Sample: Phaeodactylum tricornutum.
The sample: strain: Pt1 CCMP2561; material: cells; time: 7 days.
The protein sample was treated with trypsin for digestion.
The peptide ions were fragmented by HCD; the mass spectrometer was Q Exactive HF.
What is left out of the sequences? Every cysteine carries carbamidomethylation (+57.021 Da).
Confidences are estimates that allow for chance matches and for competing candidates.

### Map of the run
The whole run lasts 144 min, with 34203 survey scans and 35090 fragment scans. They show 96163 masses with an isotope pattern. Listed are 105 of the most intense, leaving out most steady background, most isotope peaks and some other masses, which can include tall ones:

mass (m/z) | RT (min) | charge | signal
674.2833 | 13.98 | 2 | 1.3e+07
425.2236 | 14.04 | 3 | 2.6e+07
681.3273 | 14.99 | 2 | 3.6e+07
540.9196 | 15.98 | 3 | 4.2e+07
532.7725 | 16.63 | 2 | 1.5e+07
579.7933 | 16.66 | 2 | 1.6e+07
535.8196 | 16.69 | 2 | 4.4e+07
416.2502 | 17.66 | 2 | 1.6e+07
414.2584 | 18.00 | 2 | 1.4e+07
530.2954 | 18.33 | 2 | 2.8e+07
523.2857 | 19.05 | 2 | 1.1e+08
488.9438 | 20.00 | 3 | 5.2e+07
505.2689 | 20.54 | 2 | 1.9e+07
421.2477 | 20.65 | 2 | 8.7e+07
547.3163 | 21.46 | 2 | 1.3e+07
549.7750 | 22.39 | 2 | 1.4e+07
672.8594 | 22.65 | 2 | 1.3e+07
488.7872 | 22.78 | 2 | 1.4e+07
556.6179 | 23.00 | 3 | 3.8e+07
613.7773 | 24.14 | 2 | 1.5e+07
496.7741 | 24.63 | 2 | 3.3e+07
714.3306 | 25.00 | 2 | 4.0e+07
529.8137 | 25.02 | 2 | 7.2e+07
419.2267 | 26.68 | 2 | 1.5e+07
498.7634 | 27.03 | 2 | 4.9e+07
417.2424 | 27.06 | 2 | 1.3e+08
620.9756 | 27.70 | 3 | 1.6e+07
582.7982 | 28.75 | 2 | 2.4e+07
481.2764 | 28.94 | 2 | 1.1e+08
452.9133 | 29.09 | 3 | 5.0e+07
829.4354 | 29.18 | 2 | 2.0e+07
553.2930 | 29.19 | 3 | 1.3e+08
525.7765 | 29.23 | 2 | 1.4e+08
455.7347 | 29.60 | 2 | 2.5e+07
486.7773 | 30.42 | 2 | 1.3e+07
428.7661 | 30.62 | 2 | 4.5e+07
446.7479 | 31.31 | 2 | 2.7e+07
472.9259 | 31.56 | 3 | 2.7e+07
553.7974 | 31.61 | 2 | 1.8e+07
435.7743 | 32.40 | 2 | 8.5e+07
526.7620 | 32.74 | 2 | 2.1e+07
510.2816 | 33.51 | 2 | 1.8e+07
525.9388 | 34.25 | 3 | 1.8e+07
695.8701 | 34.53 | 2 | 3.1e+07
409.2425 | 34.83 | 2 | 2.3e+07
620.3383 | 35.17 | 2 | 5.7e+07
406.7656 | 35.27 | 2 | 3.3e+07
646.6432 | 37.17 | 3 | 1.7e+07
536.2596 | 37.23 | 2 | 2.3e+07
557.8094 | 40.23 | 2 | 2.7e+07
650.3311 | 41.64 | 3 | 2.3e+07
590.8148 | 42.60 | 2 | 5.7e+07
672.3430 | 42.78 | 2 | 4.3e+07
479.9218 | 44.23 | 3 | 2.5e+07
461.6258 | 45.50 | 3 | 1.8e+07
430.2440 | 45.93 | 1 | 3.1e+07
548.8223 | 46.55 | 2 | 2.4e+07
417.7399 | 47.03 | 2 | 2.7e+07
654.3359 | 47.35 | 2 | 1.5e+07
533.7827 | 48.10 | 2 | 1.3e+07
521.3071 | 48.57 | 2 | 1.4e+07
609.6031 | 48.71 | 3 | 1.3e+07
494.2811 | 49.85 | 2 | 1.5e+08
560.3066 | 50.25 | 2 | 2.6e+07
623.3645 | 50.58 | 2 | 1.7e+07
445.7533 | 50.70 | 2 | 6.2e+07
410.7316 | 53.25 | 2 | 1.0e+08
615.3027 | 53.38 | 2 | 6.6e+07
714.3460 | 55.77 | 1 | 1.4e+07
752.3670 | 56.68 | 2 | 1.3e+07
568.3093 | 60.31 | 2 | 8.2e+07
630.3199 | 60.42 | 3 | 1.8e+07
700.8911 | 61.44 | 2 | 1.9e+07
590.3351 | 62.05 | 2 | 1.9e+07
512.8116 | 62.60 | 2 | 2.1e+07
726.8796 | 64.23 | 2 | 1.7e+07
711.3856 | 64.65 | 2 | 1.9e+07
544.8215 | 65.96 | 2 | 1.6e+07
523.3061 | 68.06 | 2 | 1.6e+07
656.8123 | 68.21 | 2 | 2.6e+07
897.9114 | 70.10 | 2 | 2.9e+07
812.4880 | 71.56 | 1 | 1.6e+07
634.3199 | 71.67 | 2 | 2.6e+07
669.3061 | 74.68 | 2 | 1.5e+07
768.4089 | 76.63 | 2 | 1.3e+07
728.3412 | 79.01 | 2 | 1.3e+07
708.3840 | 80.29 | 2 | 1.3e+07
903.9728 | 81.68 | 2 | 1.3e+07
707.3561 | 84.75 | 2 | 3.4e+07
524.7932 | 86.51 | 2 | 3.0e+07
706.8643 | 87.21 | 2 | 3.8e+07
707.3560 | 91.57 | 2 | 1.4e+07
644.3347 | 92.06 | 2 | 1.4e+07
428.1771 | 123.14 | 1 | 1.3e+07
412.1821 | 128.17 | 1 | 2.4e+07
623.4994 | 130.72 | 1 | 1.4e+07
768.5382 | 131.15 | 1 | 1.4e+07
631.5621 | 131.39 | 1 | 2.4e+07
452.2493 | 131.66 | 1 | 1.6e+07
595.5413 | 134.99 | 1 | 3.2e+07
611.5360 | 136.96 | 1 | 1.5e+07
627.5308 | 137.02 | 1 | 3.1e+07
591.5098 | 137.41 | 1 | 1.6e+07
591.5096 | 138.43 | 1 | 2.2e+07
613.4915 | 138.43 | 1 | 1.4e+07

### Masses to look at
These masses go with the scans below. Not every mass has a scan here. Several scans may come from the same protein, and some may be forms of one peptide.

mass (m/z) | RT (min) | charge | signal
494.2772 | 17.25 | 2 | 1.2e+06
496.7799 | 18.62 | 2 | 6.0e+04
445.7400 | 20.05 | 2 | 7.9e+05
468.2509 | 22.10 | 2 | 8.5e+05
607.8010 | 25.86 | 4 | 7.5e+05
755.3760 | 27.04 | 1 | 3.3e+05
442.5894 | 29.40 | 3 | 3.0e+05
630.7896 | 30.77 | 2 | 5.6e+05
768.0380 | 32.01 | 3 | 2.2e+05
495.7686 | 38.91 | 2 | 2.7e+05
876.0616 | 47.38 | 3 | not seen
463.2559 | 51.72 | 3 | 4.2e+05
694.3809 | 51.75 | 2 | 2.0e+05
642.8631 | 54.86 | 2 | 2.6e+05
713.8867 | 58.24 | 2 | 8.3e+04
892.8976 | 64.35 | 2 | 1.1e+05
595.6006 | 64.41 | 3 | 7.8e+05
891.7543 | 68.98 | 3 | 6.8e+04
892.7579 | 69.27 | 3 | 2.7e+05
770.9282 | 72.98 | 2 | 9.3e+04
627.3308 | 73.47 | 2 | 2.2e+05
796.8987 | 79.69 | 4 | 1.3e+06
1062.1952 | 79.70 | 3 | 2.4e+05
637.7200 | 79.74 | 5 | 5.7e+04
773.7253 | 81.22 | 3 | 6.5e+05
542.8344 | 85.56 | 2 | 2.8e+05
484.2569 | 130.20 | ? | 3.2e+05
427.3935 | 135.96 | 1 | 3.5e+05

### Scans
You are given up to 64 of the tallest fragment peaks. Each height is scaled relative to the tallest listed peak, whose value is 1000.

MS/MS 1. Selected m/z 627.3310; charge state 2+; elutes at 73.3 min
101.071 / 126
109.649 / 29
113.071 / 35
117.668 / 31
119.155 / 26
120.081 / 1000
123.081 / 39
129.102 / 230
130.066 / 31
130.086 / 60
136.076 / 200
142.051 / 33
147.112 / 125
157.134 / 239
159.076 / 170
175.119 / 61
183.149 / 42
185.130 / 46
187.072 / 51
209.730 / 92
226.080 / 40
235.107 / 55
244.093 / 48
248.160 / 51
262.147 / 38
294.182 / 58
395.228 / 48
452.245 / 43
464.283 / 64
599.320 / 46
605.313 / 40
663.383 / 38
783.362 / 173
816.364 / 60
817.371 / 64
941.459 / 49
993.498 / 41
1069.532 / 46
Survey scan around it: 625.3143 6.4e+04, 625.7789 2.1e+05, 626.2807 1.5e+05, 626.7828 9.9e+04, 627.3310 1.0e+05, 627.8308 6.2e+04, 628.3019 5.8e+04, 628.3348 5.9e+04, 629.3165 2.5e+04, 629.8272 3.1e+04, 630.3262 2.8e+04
Peaks accounted for:
immonium Q	101.071
immonium F	120.081
y1-H2O	129.102
y1-NH3	130.086
immonium Y	136.076
y1	147.112
a2	157.134
b2	185.130
YA internal	235.107
QD internal	244.093
y2	294.182
y4	464.283
y6	663.383
y8	941.459
y9	1069.532
Possible identities:
  ALQDYAQGLFK, 99%
Source protein: NADH:ubiquinone reductase (non-electrogenic) (PHATRDRAFT_11373, B7FV69)

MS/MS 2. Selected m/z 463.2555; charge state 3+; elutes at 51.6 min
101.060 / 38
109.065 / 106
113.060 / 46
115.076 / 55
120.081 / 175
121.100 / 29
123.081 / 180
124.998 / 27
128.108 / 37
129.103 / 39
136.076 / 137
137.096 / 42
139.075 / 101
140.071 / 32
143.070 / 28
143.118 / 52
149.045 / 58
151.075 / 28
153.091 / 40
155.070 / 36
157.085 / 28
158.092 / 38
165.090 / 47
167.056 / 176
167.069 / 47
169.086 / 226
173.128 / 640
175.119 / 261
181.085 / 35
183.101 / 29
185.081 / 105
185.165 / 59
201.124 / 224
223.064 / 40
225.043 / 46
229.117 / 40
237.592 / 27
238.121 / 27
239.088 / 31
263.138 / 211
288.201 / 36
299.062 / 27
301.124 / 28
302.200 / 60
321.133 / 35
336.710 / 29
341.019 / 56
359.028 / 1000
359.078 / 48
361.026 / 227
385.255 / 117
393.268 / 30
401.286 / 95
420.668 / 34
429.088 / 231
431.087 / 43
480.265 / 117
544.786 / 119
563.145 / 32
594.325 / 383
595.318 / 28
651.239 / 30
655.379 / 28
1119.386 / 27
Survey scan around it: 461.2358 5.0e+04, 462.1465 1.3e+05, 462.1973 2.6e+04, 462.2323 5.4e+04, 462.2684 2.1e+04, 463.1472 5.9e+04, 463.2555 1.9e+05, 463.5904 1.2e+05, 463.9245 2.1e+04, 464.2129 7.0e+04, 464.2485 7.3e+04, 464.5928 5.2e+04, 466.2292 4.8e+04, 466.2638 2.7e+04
Peaks accounted for:
y1-NH3	158.092
a2	173.128
y1	175.119
b2	201.124
y2	288.201
y5++	336.710
y3	401.286
y8++	480.265
y9++	544.786
y10++	594.325
y5-NH3	655.379
Possible identities:
  SLVETADRDLLR, 99%
Source protein: Uncharacterized protein (PTTT1_LOCUS22232, A0A8J9X4N8)

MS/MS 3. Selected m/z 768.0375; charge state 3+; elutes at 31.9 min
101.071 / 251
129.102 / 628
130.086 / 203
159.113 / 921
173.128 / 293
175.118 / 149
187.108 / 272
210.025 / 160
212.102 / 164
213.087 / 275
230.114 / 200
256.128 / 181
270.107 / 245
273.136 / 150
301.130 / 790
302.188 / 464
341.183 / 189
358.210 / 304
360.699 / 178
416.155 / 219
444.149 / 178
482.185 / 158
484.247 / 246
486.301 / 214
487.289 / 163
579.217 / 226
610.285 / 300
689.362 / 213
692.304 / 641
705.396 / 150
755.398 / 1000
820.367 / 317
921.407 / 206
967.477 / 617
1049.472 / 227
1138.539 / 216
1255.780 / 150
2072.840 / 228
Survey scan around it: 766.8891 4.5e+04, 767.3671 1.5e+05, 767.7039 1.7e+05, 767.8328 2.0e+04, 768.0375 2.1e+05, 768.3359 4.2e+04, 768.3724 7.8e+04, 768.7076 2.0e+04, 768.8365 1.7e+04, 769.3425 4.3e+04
Peaks accounted for:
immonium Q	101.071
y1-H2O	129.102
y1-NH3	130.086
NP internal	212.102
PD internal	213.087
QT internal	230.114
PDG internal	270.107
a2	273.136
b2	301.130
y3-NH3	341.183
y3	358.210
b3	416.155
PDGPD internal	482.185
y9++	484.247
y4	486.301
b4	579.217
b10++	610.285
b5	692.304
y7	755.398
b6	820.367
b7	921.407
y9	967.477
b8	1049.472
y11	1138.539
Possible identities:
  YHDYLQTQIGNPDGPDKPNK at M+2, 99%
Source protein: fructose-bisphosphate aldolase (FbaC2, Q84X64)

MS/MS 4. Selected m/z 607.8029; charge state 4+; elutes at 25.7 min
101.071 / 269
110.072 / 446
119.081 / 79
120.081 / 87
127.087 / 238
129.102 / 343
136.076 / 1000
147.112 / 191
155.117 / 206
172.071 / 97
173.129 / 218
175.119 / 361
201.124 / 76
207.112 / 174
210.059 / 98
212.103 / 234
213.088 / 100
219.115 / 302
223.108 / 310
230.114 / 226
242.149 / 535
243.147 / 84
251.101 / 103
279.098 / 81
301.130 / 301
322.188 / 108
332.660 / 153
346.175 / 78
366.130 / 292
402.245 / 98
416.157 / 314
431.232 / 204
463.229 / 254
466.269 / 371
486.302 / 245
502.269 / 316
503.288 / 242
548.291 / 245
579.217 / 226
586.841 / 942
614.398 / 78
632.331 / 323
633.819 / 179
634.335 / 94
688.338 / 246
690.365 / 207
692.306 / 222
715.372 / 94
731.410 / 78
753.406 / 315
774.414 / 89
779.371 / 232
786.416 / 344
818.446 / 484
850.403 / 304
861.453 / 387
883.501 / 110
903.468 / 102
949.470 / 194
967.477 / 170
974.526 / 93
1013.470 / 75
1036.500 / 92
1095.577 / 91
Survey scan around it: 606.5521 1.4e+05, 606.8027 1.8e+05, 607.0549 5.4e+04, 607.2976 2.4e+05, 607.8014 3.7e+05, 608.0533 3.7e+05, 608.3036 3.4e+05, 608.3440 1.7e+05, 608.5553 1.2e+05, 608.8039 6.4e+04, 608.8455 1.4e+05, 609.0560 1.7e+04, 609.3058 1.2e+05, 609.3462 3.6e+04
Peaks accounted for:
immonium Q	101.071
immonium H	110.072
y1-H2O	129.102
immonium Y	136.076
y1	147.112
b2	301.130
b3	416.157
y4	486.302
y10++	548.291
b4	579.217
y5	614.398
y12++	633.819
y13++	690.365
b5	692.306
y8	883.501
y10	1095.577
Possible identities:
  YHDYLQTQIGNPDGPDKPNKK, 99%
Source protein: fructose-bisphosphate aldolase (FbaC2, Q84X64)

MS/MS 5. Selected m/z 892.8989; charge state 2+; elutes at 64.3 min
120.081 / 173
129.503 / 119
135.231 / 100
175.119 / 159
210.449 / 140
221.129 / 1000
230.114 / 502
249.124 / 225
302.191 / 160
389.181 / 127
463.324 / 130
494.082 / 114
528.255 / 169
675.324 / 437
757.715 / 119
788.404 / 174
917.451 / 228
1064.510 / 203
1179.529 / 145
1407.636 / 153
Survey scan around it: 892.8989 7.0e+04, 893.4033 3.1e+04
Peaks accounted for:
immonium F	120.081
y1	175.119
a2	221.129
b2	249.124
y4	528.255
y5	675.324
y6	788.404
y7	917.451
y8	1064.510
y9	1179.529
y12	1407.636
Possible identities:
  TFEGGNDFEIFSHER, 99%
Source protein: Phosphomannomutase (PMM1, B7G492)

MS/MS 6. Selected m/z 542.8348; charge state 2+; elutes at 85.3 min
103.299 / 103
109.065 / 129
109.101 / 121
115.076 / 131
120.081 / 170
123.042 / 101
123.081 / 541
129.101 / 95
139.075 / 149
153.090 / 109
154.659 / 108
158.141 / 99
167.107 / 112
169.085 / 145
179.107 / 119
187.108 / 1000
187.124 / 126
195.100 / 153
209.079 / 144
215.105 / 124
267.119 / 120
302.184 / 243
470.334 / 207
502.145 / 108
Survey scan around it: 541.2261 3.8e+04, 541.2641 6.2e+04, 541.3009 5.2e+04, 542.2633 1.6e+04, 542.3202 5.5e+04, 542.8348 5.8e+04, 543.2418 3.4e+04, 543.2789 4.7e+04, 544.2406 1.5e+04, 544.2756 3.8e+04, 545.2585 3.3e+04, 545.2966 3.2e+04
Peaks accounted for:
y1-H2O	129.101
a2	187.108
b2	215.105
y4	470.334
Possible identities:
  DVLSLSPILK, 55%
Source protein: Uncharacterized protein (PHATR_43934, B5Y4T6), if the peptide is right

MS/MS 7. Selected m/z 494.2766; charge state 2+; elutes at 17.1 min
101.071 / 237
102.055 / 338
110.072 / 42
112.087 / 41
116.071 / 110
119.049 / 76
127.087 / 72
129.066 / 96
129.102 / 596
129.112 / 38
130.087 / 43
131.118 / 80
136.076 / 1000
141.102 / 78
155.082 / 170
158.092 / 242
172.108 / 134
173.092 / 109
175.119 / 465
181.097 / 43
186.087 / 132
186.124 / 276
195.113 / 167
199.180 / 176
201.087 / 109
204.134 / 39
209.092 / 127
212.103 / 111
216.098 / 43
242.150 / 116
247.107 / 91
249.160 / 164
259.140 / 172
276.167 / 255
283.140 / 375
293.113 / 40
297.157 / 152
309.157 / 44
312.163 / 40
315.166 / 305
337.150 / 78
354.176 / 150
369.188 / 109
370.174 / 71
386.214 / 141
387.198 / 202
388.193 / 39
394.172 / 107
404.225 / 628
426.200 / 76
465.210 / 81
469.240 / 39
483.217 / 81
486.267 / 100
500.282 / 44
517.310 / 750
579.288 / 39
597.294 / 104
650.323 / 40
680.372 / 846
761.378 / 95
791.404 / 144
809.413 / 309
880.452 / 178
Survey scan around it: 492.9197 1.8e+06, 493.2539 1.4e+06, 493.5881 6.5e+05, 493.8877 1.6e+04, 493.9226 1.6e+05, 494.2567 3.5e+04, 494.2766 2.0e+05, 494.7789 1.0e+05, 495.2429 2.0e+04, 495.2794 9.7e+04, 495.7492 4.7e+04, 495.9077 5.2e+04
Peaks accounted for: nothing assigned
Possible identities: unidentified

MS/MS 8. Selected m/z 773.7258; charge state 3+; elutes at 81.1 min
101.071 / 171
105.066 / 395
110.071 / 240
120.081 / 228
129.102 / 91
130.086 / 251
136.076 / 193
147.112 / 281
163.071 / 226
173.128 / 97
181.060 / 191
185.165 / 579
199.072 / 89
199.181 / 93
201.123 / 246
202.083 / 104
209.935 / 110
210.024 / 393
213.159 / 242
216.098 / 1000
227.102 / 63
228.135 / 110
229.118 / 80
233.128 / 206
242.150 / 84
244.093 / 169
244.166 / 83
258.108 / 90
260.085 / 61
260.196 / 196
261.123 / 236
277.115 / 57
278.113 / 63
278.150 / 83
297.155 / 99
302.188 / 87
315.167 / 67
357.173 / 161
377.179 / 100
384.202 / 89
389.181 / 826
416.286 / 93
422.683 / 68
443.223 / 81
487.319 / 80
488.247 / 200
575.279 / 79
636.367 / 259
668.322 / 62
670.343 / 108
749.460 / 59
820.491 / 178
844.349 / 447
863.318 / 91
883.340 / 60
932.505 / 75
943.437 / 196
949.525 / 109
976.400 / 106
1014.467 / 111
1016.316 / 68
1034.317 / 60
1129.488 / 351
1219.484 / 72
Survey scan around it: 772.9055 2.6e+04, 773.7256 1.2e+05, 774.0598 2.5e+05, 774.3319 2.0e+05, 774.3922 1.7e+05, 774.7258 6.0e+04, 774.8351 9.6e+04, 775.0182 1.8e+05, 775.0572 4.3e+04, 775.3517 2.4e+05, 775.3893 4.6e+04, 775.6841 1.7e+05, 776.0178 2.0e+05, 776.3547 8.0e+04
Peaks accounted for:
immonium Q	101.071
immonium H	110.071
immonium F	120.081
y1-H2O	129.102
y1-NH3	130.086
immonium Y	136.076
y1	147.112
GGS internal	202.083
AIG internal	242.150
GSD internal	260.085
y2	260.196
GYG internal	278.113
DIQ internal	357.173
GYGV internal	377.179
b3	384.202
y4	416.286
b9++	422.683
y6	636.367
y7	749.460
y8	820.491
b9	844.349
y9-NH3	932.505
b10	943.437
y9	949.525
b11	1014.467
b12	1129.488
Possible identities:
  VFHGGSGSDVADIQEAIGYGVIK, 99%
Source protein: fructose-bisphosphate aldolase (FbaC2, Q84X64)

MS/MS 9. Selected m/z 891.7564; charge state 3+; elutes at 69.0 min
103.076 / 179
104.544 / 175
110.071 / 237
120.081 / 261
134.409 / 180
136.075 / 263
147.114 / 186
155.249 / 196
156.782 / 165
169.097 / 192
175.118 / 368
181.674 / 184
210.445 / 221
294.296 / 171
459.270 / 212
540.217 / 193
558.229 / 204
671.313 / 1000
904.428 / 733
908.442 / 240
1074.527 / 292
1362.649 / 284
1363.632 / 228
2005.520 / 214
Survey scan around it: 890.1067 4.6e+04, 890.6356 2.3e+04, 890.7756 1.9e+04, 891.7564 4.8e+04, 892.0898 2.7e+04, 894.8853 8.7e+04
Peaks accounted for:
immonium H	110.071
immonium Y	136.075
PA internal	169.097
y1	175.118
b5-H2O	540.217
b5	558.229
b6	671.313
y8	904.428
y10	1074.527
y13	1362.649
Possible identities:
  EHGYAIPAVNCVSNSGINACLEAAR, 90%
Source protein: fructose-bisphosphate aldolase (FbaC2, Q84X64)

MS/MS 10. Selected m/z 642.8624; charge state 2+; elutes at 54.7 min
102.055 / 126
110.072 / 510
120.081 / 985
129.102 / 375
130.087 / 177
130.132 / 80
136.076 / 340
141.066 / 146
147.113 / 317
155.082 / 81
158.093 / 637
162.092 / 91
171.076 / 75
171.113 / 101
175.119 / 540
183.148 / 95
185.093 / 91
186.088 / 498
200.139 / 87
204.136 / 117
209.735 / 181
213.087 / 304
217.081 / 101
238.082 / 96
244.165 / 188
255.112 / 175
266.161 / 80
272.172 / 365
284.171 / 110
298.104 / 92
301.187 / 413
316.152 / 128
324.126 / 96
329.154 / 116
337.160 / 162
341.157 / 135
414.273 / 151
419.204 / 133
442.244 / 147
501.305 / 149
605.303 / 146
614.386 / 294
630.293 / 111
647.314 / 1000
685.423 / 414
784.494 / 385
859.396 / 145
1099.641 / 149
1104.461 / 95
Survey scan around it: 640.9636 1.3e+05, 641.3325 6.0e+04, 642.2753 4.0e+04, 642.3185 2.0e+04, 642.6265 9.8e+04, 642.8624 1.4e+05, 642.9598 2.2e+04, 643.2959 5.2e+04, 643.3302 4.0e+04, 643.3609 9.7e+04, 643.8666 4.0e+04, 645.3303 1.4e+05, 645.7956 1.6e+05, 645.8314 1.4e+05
Peaks accounted for:
immonium E	102.055
y1-H2O	129.102
y1-NH3	130.087
y1	147.113
a2	158.093
b2	186.088
y2	244.165
b3-H2O	255.112
y3	301.187
SEV internal	316.152
y4	414.273
y5	501.305
y6	614.386
y7	685.423
y8	784.494
y11	1099.641
Possible identities:
  NASEVVALSIGPK, 99%
Source protein: Electron transfer flavoprotein subunit beta (PHATRDRAFT_17860, B7FQS4)

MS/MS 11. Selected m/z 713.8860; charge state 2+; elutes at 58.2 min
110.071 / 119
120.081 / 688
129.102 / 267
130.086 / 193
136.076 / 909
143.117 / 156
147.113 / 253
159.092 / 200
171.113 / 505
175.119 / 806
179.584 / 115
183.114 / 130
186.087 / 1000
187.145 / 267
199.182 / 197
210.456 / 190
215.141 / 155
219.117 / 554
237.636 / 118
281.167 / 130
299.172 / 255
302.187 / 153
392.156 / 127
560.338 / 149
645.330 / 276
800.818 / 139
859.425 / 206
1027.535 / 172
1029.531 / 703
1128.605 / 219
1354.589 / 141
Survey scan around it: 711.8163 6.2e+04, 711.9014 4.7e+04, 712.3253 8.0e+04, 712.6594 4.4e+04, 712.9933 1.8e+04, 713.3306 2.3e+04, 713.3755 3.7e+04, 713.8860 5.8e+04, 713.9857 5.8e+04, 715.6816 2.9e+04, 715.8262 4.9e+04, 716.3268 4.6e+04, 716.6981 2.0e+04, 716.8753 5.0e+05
Peaks accounted for:
y1	175.119
b2	186.087
b3	299.172
y6	645.330
y8	859.425
b11	1027.535
y10	1029.531
y11	1128.605
Possible identities:
  ANLVGIVDSASQPR, 99%
Source protein: Gfo/Idh/MocA-like oxidoreductase N-terminal domain-containing protein (PHATR_33631, B5Y5U5)

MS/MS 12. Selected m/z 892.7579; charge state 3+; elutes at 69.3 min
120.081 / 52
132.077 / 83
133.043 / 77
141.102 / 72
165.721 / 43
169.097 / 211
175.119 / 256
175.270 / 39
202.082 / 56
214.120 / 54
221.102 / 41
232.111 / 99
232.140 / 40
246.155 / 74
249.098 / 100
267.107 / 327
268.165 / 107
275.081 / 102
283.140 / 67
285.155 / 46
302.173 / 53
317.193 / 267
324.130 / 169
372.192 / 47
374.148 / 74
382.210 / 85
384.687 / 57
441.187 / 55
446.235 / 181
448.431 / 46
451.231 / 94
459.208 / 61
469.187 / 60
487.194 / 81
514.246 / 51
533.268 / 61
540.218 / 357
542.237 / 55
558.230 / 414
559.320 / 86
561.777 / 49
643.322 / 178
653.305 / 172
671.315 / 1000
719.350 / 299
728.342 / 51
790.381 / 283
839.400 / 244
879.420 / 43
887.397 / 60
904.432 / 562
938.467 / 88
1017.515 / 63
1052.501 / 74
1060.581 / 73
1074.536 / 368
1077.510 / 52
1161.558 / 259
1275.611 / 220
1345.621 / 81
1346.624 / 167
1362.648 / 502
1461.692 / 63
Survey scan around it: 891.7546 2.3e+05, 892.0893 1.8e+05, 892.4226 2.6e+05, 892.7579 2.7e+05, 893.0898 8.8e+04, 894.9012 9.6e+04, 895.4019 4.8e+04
Peaks accounted for:
immonium C(cam)	133.043
PA-CO internal	141.102
PA internal	169.097
y1	175.119
SN internal	202.082
VN internal	214.120
y2	246.155
b2-H2O	249.098
b2	267.107
PAV internal	268.165
NC internal	275.081
AVN internal	285.155
y3	317.193
b3	324.130
VNC internal	374.148
PAVN internal	382.210
b7++	384.687
y4	446.235
b4-H2O	469.187
b4	487.194
b5-H2O	540.218
PAVNC internal	542.237
b5	558.230
y5	559.320
a6	643.322
b6-H2O	653.305
b6	671.315
y6	719.350
y7	790.381
b8	839.400
y8-NH3	887.397
y8	904.432
b9	938.467
y9	1017.515
y10	1074.536
y11	1161.558
y12	1275.611
y13-NH3	1345.621
y13-NH3 iso1	1346.624
y13	1362.648
y14	1461.692
Possible identities:
  EHGYAIPAVNCVSNSGINACLEAAR at M+3, 99%
Source protein: fructose-bisphosphate aldolase (FbaC2, Q84X64)

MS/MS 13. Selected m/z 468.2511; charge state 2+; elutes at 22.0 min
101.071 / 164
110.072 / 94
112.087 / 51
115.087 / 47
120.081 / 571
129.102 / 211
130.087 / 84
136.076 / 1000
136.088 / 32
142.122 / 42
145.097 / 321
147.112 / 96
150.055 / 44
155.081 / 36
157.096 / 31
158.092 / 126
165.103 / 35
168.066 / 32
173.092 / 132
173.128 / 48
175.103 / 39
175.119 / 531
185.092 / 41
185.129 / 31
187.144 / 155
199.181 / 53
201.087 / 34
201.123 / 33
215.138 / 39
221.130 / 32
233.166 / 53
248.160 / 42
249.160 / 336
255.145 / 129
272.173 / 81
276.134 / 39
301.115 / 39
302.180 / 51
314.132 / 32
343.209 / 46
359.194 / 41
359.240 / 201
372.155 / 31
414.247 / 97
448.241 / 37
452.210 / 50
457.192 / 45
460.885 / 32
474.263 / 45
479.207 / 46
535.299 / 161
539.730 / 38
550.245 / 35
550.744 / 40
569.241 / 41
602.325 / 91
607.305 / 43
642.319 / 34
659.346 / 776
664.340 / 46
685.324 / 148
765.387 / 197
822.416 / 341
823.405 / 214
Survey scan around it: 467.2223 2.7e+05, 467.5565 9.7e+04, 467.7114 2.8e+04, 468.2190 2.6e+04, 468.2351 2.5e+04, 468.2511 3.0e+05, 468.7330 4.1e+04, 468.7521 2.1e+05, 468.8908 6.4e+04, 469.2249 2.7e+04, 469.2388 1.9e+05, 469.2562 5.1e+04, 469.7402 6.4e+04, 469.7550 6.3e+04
Peaks accounted for:
immonium Q	101.071
immonium R-NH3	112.087
immonium Y	136.076
y1-NH3	158.092
y1	175.119
AI internal	185.129
a2	249.160
GQD internal	301.115
y3	359.240
y4	474.263
y5	602.325
y6-NH3	642.319
y6	659.346
y7	822.416
Possible identities:
  IYGQDAIR, 99%
Source protein: Uncharacterized protein (PHATRDRAFT_11901, B7FXI3)

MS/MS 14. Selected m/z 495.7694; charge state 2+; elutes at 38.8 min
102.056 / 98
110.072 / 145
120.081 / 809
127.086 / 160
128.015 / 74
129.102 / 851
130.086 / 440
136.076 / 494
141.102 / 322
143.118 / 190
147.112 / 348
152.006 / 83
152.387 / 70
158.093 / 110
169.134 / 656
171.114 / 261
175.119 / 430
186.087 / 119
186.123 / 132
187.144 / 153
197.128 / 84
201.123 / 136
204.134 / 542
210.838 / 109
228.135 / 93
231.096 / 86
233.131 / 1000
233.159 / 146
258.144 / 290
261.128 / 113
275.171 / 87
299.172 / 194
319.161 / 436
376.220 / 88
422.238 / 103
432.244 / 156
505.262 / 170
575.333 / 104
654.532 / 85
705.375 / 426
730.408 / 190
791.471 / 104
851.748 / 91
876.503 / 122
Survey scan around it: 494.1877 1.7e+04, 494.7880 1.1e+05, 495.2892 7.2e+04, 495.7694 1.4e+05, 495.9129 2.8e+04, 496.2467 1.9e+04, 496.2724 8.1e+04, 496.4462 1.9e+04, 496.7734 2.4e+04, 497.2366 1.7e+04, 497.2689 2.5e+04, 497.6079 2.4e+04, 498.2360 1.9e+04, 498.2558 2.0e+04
Peaks accounted for:
y1-H2O	129.102
y1-NH3	130.086
y1	147.112
y2-H2O	186.123
b2-CH4SO	197.128
y2	204.134
a2	233.131
b2	261.128
LAN internal	299.172
y3	319.161
y4	432.244
y7	730.408
Possible identities:
  M(ox)LANLIDGK, 85%
Source protein: Methenyltetrahydrofolate cyclohydrolase (PTTT1_LOCUS34190, A0A8J9X5X9)

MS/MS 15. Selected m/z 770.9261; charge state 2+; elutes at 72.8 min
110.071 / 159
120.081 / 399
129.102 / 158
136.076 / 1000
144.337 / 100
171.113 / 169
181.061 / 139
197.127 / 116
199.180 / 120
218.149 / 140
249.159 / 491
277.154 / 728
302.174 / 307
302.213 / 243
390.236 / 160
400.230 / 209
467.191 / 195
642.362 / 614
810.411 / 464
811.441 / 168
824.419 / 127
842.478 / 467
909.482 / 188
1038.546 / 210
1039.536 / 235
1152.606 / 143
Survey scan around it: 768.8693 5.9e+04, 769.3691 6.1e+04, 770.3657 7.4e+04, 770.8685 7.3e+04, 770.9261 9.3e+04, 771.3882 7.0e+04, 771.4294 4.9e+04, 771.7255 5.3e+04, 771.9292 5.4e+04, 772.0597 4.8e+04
Peaks accounted for:
immonium Y	136.076
a2	249.159
b2	277.154
b3	390.236
y8	810.411
y9	909.482
y10	1038.546
Possible identities:
  LYLLEVNANPAAPR, 90%
Source protein: Tubulin--tyrosine ligase (PHATRDRAFT_43081, B7FQK0)

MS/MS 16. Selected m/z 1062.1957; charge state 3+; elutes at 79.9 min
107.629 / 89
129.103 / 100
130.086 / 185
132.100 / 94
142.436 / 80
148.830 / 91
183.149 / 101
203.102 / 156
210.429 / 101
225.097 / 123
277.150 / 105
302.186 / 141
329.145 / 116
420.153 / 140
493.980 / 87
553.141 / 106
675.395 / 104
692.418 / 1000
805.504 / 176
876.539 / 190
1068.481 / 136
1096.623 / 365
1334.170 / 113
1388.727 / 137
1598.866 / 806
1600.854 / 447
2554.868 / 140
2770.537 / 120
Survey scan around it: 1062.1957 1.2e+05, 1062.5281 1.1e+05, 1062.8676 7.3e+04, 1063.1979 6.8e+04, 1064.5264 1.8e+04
Peaks accounted for:
b2	203.102
SH internal	225.097
GDGV internal	329.145
b4	420.153
y6-NH3	675.395
y6	692.418
y7	805.504
y8	876.539
y10	1096.623
y12	1388.727
y14	1598.866
Possible identities:
  TTGCVLDSGDGVSHTVPIYEGYALPHAVIR, 90%
Source protein: Actin (PTTT1_LOCUS22685, A0A8J9X3W5)

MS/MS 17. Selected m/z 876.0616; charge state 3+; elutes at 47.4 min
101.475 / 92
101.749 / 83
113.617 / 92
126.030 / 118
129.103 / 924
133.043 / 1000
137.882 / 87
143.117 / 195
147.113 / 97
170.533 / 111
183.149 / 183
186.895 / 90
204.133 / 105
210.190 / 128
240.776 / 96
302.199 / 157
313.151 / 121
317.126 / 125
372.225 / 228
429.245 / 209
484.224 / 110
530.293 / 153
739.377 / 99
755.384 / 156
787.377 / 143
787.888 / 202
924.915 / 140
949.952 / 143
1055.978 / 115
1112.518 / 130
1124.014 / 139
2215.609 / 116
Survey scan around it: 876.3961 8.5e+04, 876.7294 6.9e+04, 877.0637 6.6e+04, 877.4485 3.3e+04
Peaks accounted for:
a2	129.103
immonium C(cam)	133.043
y1	147.113
y2	204.133
b3	317.126
y4	372.225
y5	429.245
y6	530.293
y15-CH4SO++	755.384
y15++	787.377
y17++	924.915
Possible identities:
  GVCSNFLCDTRPGEEVQM(ox)TGPAGK, 90%
Source protein: ferredoxin--NADP(+) reductase (PTTT1_LOCUS13938, A0A8J9T2E6)

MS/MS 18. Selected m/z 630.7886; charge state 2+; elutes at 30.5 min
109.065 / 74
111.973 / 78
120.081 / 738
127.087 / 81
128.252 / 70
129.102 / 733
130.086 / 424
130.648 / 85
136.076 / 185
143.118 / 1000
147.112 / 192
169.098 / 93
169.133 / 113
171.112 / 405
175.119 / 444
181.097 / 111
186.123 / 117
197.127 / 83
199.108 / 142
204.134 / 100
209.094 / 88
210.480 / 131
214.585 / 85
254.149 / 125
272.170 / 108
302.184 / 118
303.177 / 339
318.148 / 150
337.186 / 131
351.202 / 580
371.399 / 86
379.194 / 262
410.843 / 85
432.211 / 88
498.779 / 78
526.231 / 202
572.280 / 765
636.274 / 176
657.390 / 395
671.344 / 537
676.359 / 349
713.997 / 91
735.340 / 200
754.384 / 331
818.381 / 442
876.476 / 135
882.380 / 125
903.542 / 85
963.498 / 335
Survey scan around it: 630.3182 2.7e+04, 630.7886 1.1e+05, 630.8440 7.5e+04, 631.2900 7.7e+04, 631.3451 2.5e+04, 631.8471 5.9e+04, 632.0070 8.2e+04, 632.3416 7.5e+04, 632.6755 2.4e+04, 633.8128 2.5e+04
Peaks accounted for:
y1	175.119
a2	181.097
b2	209.094
y2	303.177
a4	351.202
b4	379.194
b5	526.231
y5-CH4SO	572.280
y5	636.274
y6-CH4SO	671.344
y6	735.340
y7-CH4SO	818.381
y7	882.380
Possible identities:
  (pyro)-QPGIM(ox)VGM(ox)EQR, 99%
Source protein: Actin (PTTT1_LOCUS22685, A0A8J9X3W5)

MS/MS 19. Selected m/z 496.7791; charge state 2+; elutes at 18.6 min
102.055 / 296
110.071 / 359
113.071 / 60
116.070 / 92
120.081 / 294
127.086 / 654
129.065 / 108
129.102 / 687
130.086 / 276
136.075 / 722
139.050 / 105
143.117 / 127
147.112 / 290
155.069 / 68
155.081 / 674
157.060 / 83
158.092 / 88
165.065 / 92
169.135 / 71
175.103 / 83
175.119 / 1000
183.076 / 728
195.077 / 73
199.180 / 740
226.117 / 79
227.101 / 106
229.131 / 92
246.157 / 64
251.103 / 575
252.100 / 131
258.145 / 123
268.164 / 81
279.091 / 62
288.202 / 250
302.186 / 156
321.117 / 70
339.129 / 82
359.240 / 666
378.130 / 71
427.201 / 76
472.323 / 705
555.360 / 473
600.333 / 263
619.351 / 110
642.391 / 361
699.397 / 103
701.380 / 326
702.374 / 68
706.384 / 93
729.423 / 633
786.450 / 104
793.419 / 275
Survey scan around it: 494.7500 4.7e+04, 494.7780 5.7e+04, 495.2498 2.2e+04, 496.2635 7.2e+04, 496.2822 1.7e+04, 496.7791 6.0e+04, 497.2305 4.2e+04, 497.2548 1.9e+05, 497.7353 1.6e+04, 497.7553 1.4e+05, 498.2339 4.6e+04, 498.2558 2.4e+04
Peaks accounted for: nothing assigned
Possible identities: unassigned

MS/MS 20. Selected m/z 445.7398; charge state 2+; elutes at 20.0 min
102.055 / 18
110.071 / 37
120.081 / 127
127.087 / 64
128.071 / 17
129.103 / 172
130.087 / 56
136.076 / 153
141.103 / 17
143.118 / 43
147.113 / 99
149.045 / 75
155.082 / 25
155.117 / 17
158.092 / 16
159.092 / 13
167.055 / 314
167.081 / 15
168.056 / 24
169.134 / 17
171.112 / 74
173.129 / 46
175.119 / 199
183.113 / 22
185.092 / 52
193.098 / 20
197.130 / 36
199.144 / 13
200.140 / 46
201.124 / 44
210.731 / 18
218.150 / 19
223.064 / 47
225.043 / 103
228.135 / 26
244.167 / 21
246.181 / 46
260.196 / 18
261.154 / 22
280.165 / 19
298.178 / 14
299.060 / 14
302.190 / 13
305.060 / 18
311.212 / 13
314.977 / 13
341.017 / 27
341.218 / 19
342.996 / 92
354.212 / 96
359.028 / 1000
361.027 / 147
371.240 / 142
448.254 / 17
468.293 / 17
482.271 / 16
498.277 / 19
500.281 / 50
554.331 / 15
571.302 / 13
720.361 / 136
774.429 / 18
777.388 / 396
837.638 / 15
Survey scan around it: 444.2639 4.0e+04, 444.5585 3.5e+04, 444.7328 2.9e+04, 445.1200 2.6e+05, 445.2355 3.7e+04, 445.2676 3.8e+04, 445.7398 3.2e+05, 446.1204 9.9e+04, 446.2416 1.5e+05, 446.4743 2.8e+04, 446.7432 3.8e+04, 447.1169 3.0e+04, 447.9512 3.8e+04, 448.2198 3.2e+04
Peaks accounted for:
immonium E	102.055
immonium Y	136.076
a2	143.118
y1-NH3	158.092
b2	171.112
y1	175.119
a3	200.140
b3	228.135
y3-NH3	354.212
y3	371.240
y4-H2O	482.271
y4	500.281
y6	720.361
y7	777.388
Possible identities:
  IGGYEPVR, 99%
Source protein: serine--tRNA ligase (PHATRDRAFT_30572, B7GBQ6)

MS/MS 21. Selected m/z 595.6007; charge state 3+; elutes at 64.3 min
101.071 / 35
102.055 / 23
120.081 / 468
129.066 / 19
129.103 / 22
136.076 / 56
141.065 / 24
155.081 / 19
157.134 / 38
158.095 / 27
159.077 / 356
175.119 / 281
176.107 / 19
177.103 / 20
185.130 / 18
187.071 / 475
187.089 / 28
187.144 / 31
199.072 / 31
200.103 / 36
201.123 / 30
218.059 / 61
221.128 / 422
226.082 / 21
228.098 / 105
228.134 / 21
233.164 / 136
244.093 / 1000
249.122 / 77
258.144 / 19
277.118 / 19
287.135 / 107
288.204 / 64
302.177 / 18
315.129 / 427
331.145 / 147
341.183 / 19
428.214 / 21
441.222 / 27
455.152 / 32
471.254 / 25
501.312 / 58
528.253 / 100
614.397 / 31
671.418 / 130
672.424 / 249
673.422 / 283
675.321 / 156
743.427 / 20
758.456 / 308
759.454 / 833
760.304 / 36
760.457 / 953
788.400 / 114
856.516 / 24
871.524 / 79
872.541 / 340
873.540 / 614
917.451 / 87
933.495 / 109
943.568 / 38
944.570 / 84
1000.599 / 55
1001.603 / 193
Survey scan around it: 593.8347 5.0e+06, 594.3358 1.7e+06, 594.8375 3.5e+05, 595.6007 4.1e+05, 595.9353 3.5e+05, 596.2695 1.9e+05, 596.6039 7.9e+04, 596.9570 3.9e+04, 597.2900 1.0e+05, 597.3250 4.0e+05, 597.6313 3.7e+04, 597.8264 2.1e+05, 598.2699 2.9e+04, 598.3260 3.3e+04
The same neutral mass as scan 5, at another charge and at about the same time. Shared peaks include scan 5's b2, y1, y4, y5, y6 and y7.
Peaks accounted for:
immonium E	102.055
immonium F	120.081
y1-NH3	158.095
y1	175.119
a2	221.128
b2	249.122
y2-NH3	287.135
y3	441.222
y4	528.253
y5	675.321
y6	788.400
y7	917.451
Possible identities:
  TFEGGNDFEIFSHER, 99%
Source protein: Phosphomannomutase (PMM1, B7G492)

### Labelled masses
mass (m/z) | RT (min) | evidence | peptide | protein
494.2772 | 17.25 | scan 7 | no label | -
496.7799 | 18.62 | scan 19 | no label | -
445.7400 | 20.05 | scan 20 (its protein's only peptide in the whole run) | IGGYEPVR | serine--tRNA ligase (B7GBQ6) (rests on one peptide)
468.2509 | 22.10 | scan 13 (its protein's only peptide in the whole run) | IYGQDAIR | Uncharacterized protein (B7FXI3) (rests on one peptide)
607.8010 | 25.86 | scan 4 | YHDYLQTQIGNPDGPDKPNKK | FbaC2
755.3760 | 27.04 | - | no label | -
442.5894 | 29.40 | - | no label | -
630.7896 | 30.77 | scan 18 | (pyro)-QPGIM(ox)VGM(ox)EQR | Actin (A0A8J9X3W5)
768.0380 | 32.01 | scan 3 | YHDYLQTQIGNPDGPDKPNK at M+2 | FbaC2
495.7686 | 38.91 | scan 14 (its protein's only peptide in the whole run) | M(ox)LANLIDGK | Methenyltetrahydrofolate cyclohydrolase (A0A8J9X5X9) (rests on one peptide)
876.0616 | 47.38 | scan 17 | GVCSNFLCDTRPGEEVQM(ox)TGPAGK | ferredoxin--NADP(+) reductase (A0A8J9T2E6)
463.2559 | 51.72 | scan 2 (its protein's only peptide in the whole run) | SLVETADRDLLR | Uncharacterized protein (A0A8J9X4N8) (rests on one peptide)
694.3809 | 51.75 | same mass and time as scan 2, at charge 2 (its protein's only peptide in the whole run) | SLVETADRDLLR | Uncharacterized protein (A0A8J9X4N8) (rests on one peptide)
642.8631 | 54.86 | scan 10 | NASEVVALSIGPK | Electron transfer flavoprotein subunit beta (B7FQS4)
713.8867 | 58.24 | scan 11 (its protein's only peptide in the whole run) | ANLVGIVDSASQPR | Gfo/Idh/MocA-like oxidoreductase N-terminal domain-containing protein (B5Y5U5) (rests on one peptide)
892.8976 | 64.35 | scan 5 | TFEGGNDFEIFSHER | PMM1
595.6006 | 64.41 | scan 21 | TFEGGNDFEIFSHER | PMM1
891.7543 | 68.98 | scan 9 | EHGYAIPAVNCVSNSGINACLEAAR | FbaC2
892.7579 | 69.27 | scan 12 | EHGYAIPAVNCVSNSGINACLEAAR at M+3 | FbaC2
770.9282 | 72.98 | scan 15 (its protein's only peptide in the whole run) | LYLLEVNANPAAPR | Tubulin--tyrosine ligase (B7FQK0) (rests on one peptide)
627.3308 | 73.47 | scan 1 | ALQDYAQGLFK | NADH:ubiquinone reductase (non-electrogenic) (B7FV69)
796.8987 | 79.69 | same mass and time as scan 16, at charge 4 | TTGCVLDSGDGVSHTVPIYEGYALPHAVIR | Actin (A0A8J9X3W5)
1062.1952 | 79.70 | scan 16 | TTGCVLDSGDGVSHTVPIYEGYALPHAVIR | Actin (A0A8J9X3W5)
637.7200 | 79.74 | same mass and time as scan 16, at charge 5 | TTGCVLDSGDGVSHTVPIYEGYALPHAVIR | Actin (A0A8J9X3W5)
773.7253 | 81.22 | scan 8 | VFHGGSGSDVADIQEAIGYGVIK | FbaC2
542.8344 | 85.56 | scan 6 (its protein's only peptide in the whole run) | DVLSLSPILK (uncertain) | Uncharacterized protein (B5Y4T6), if the peptide is right (rests on one peptide)
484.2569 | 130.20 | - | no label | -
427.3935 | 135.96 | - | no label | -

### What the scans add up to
- Scans 3, 4, 8, 9 and 12: 4 peptides of fructose-bisphosphate aldolase (FbaC2, Q84X64). These scans cover residues 83-107, 322-344 and 366-386 of its 439 residues.
- Scans 16 and 18: 2 peptides of Actin (PTTT1_LOCUS22685, A0A8J9X3W5). These scans cover residues 42-52 and 150-179 of its 377 residues.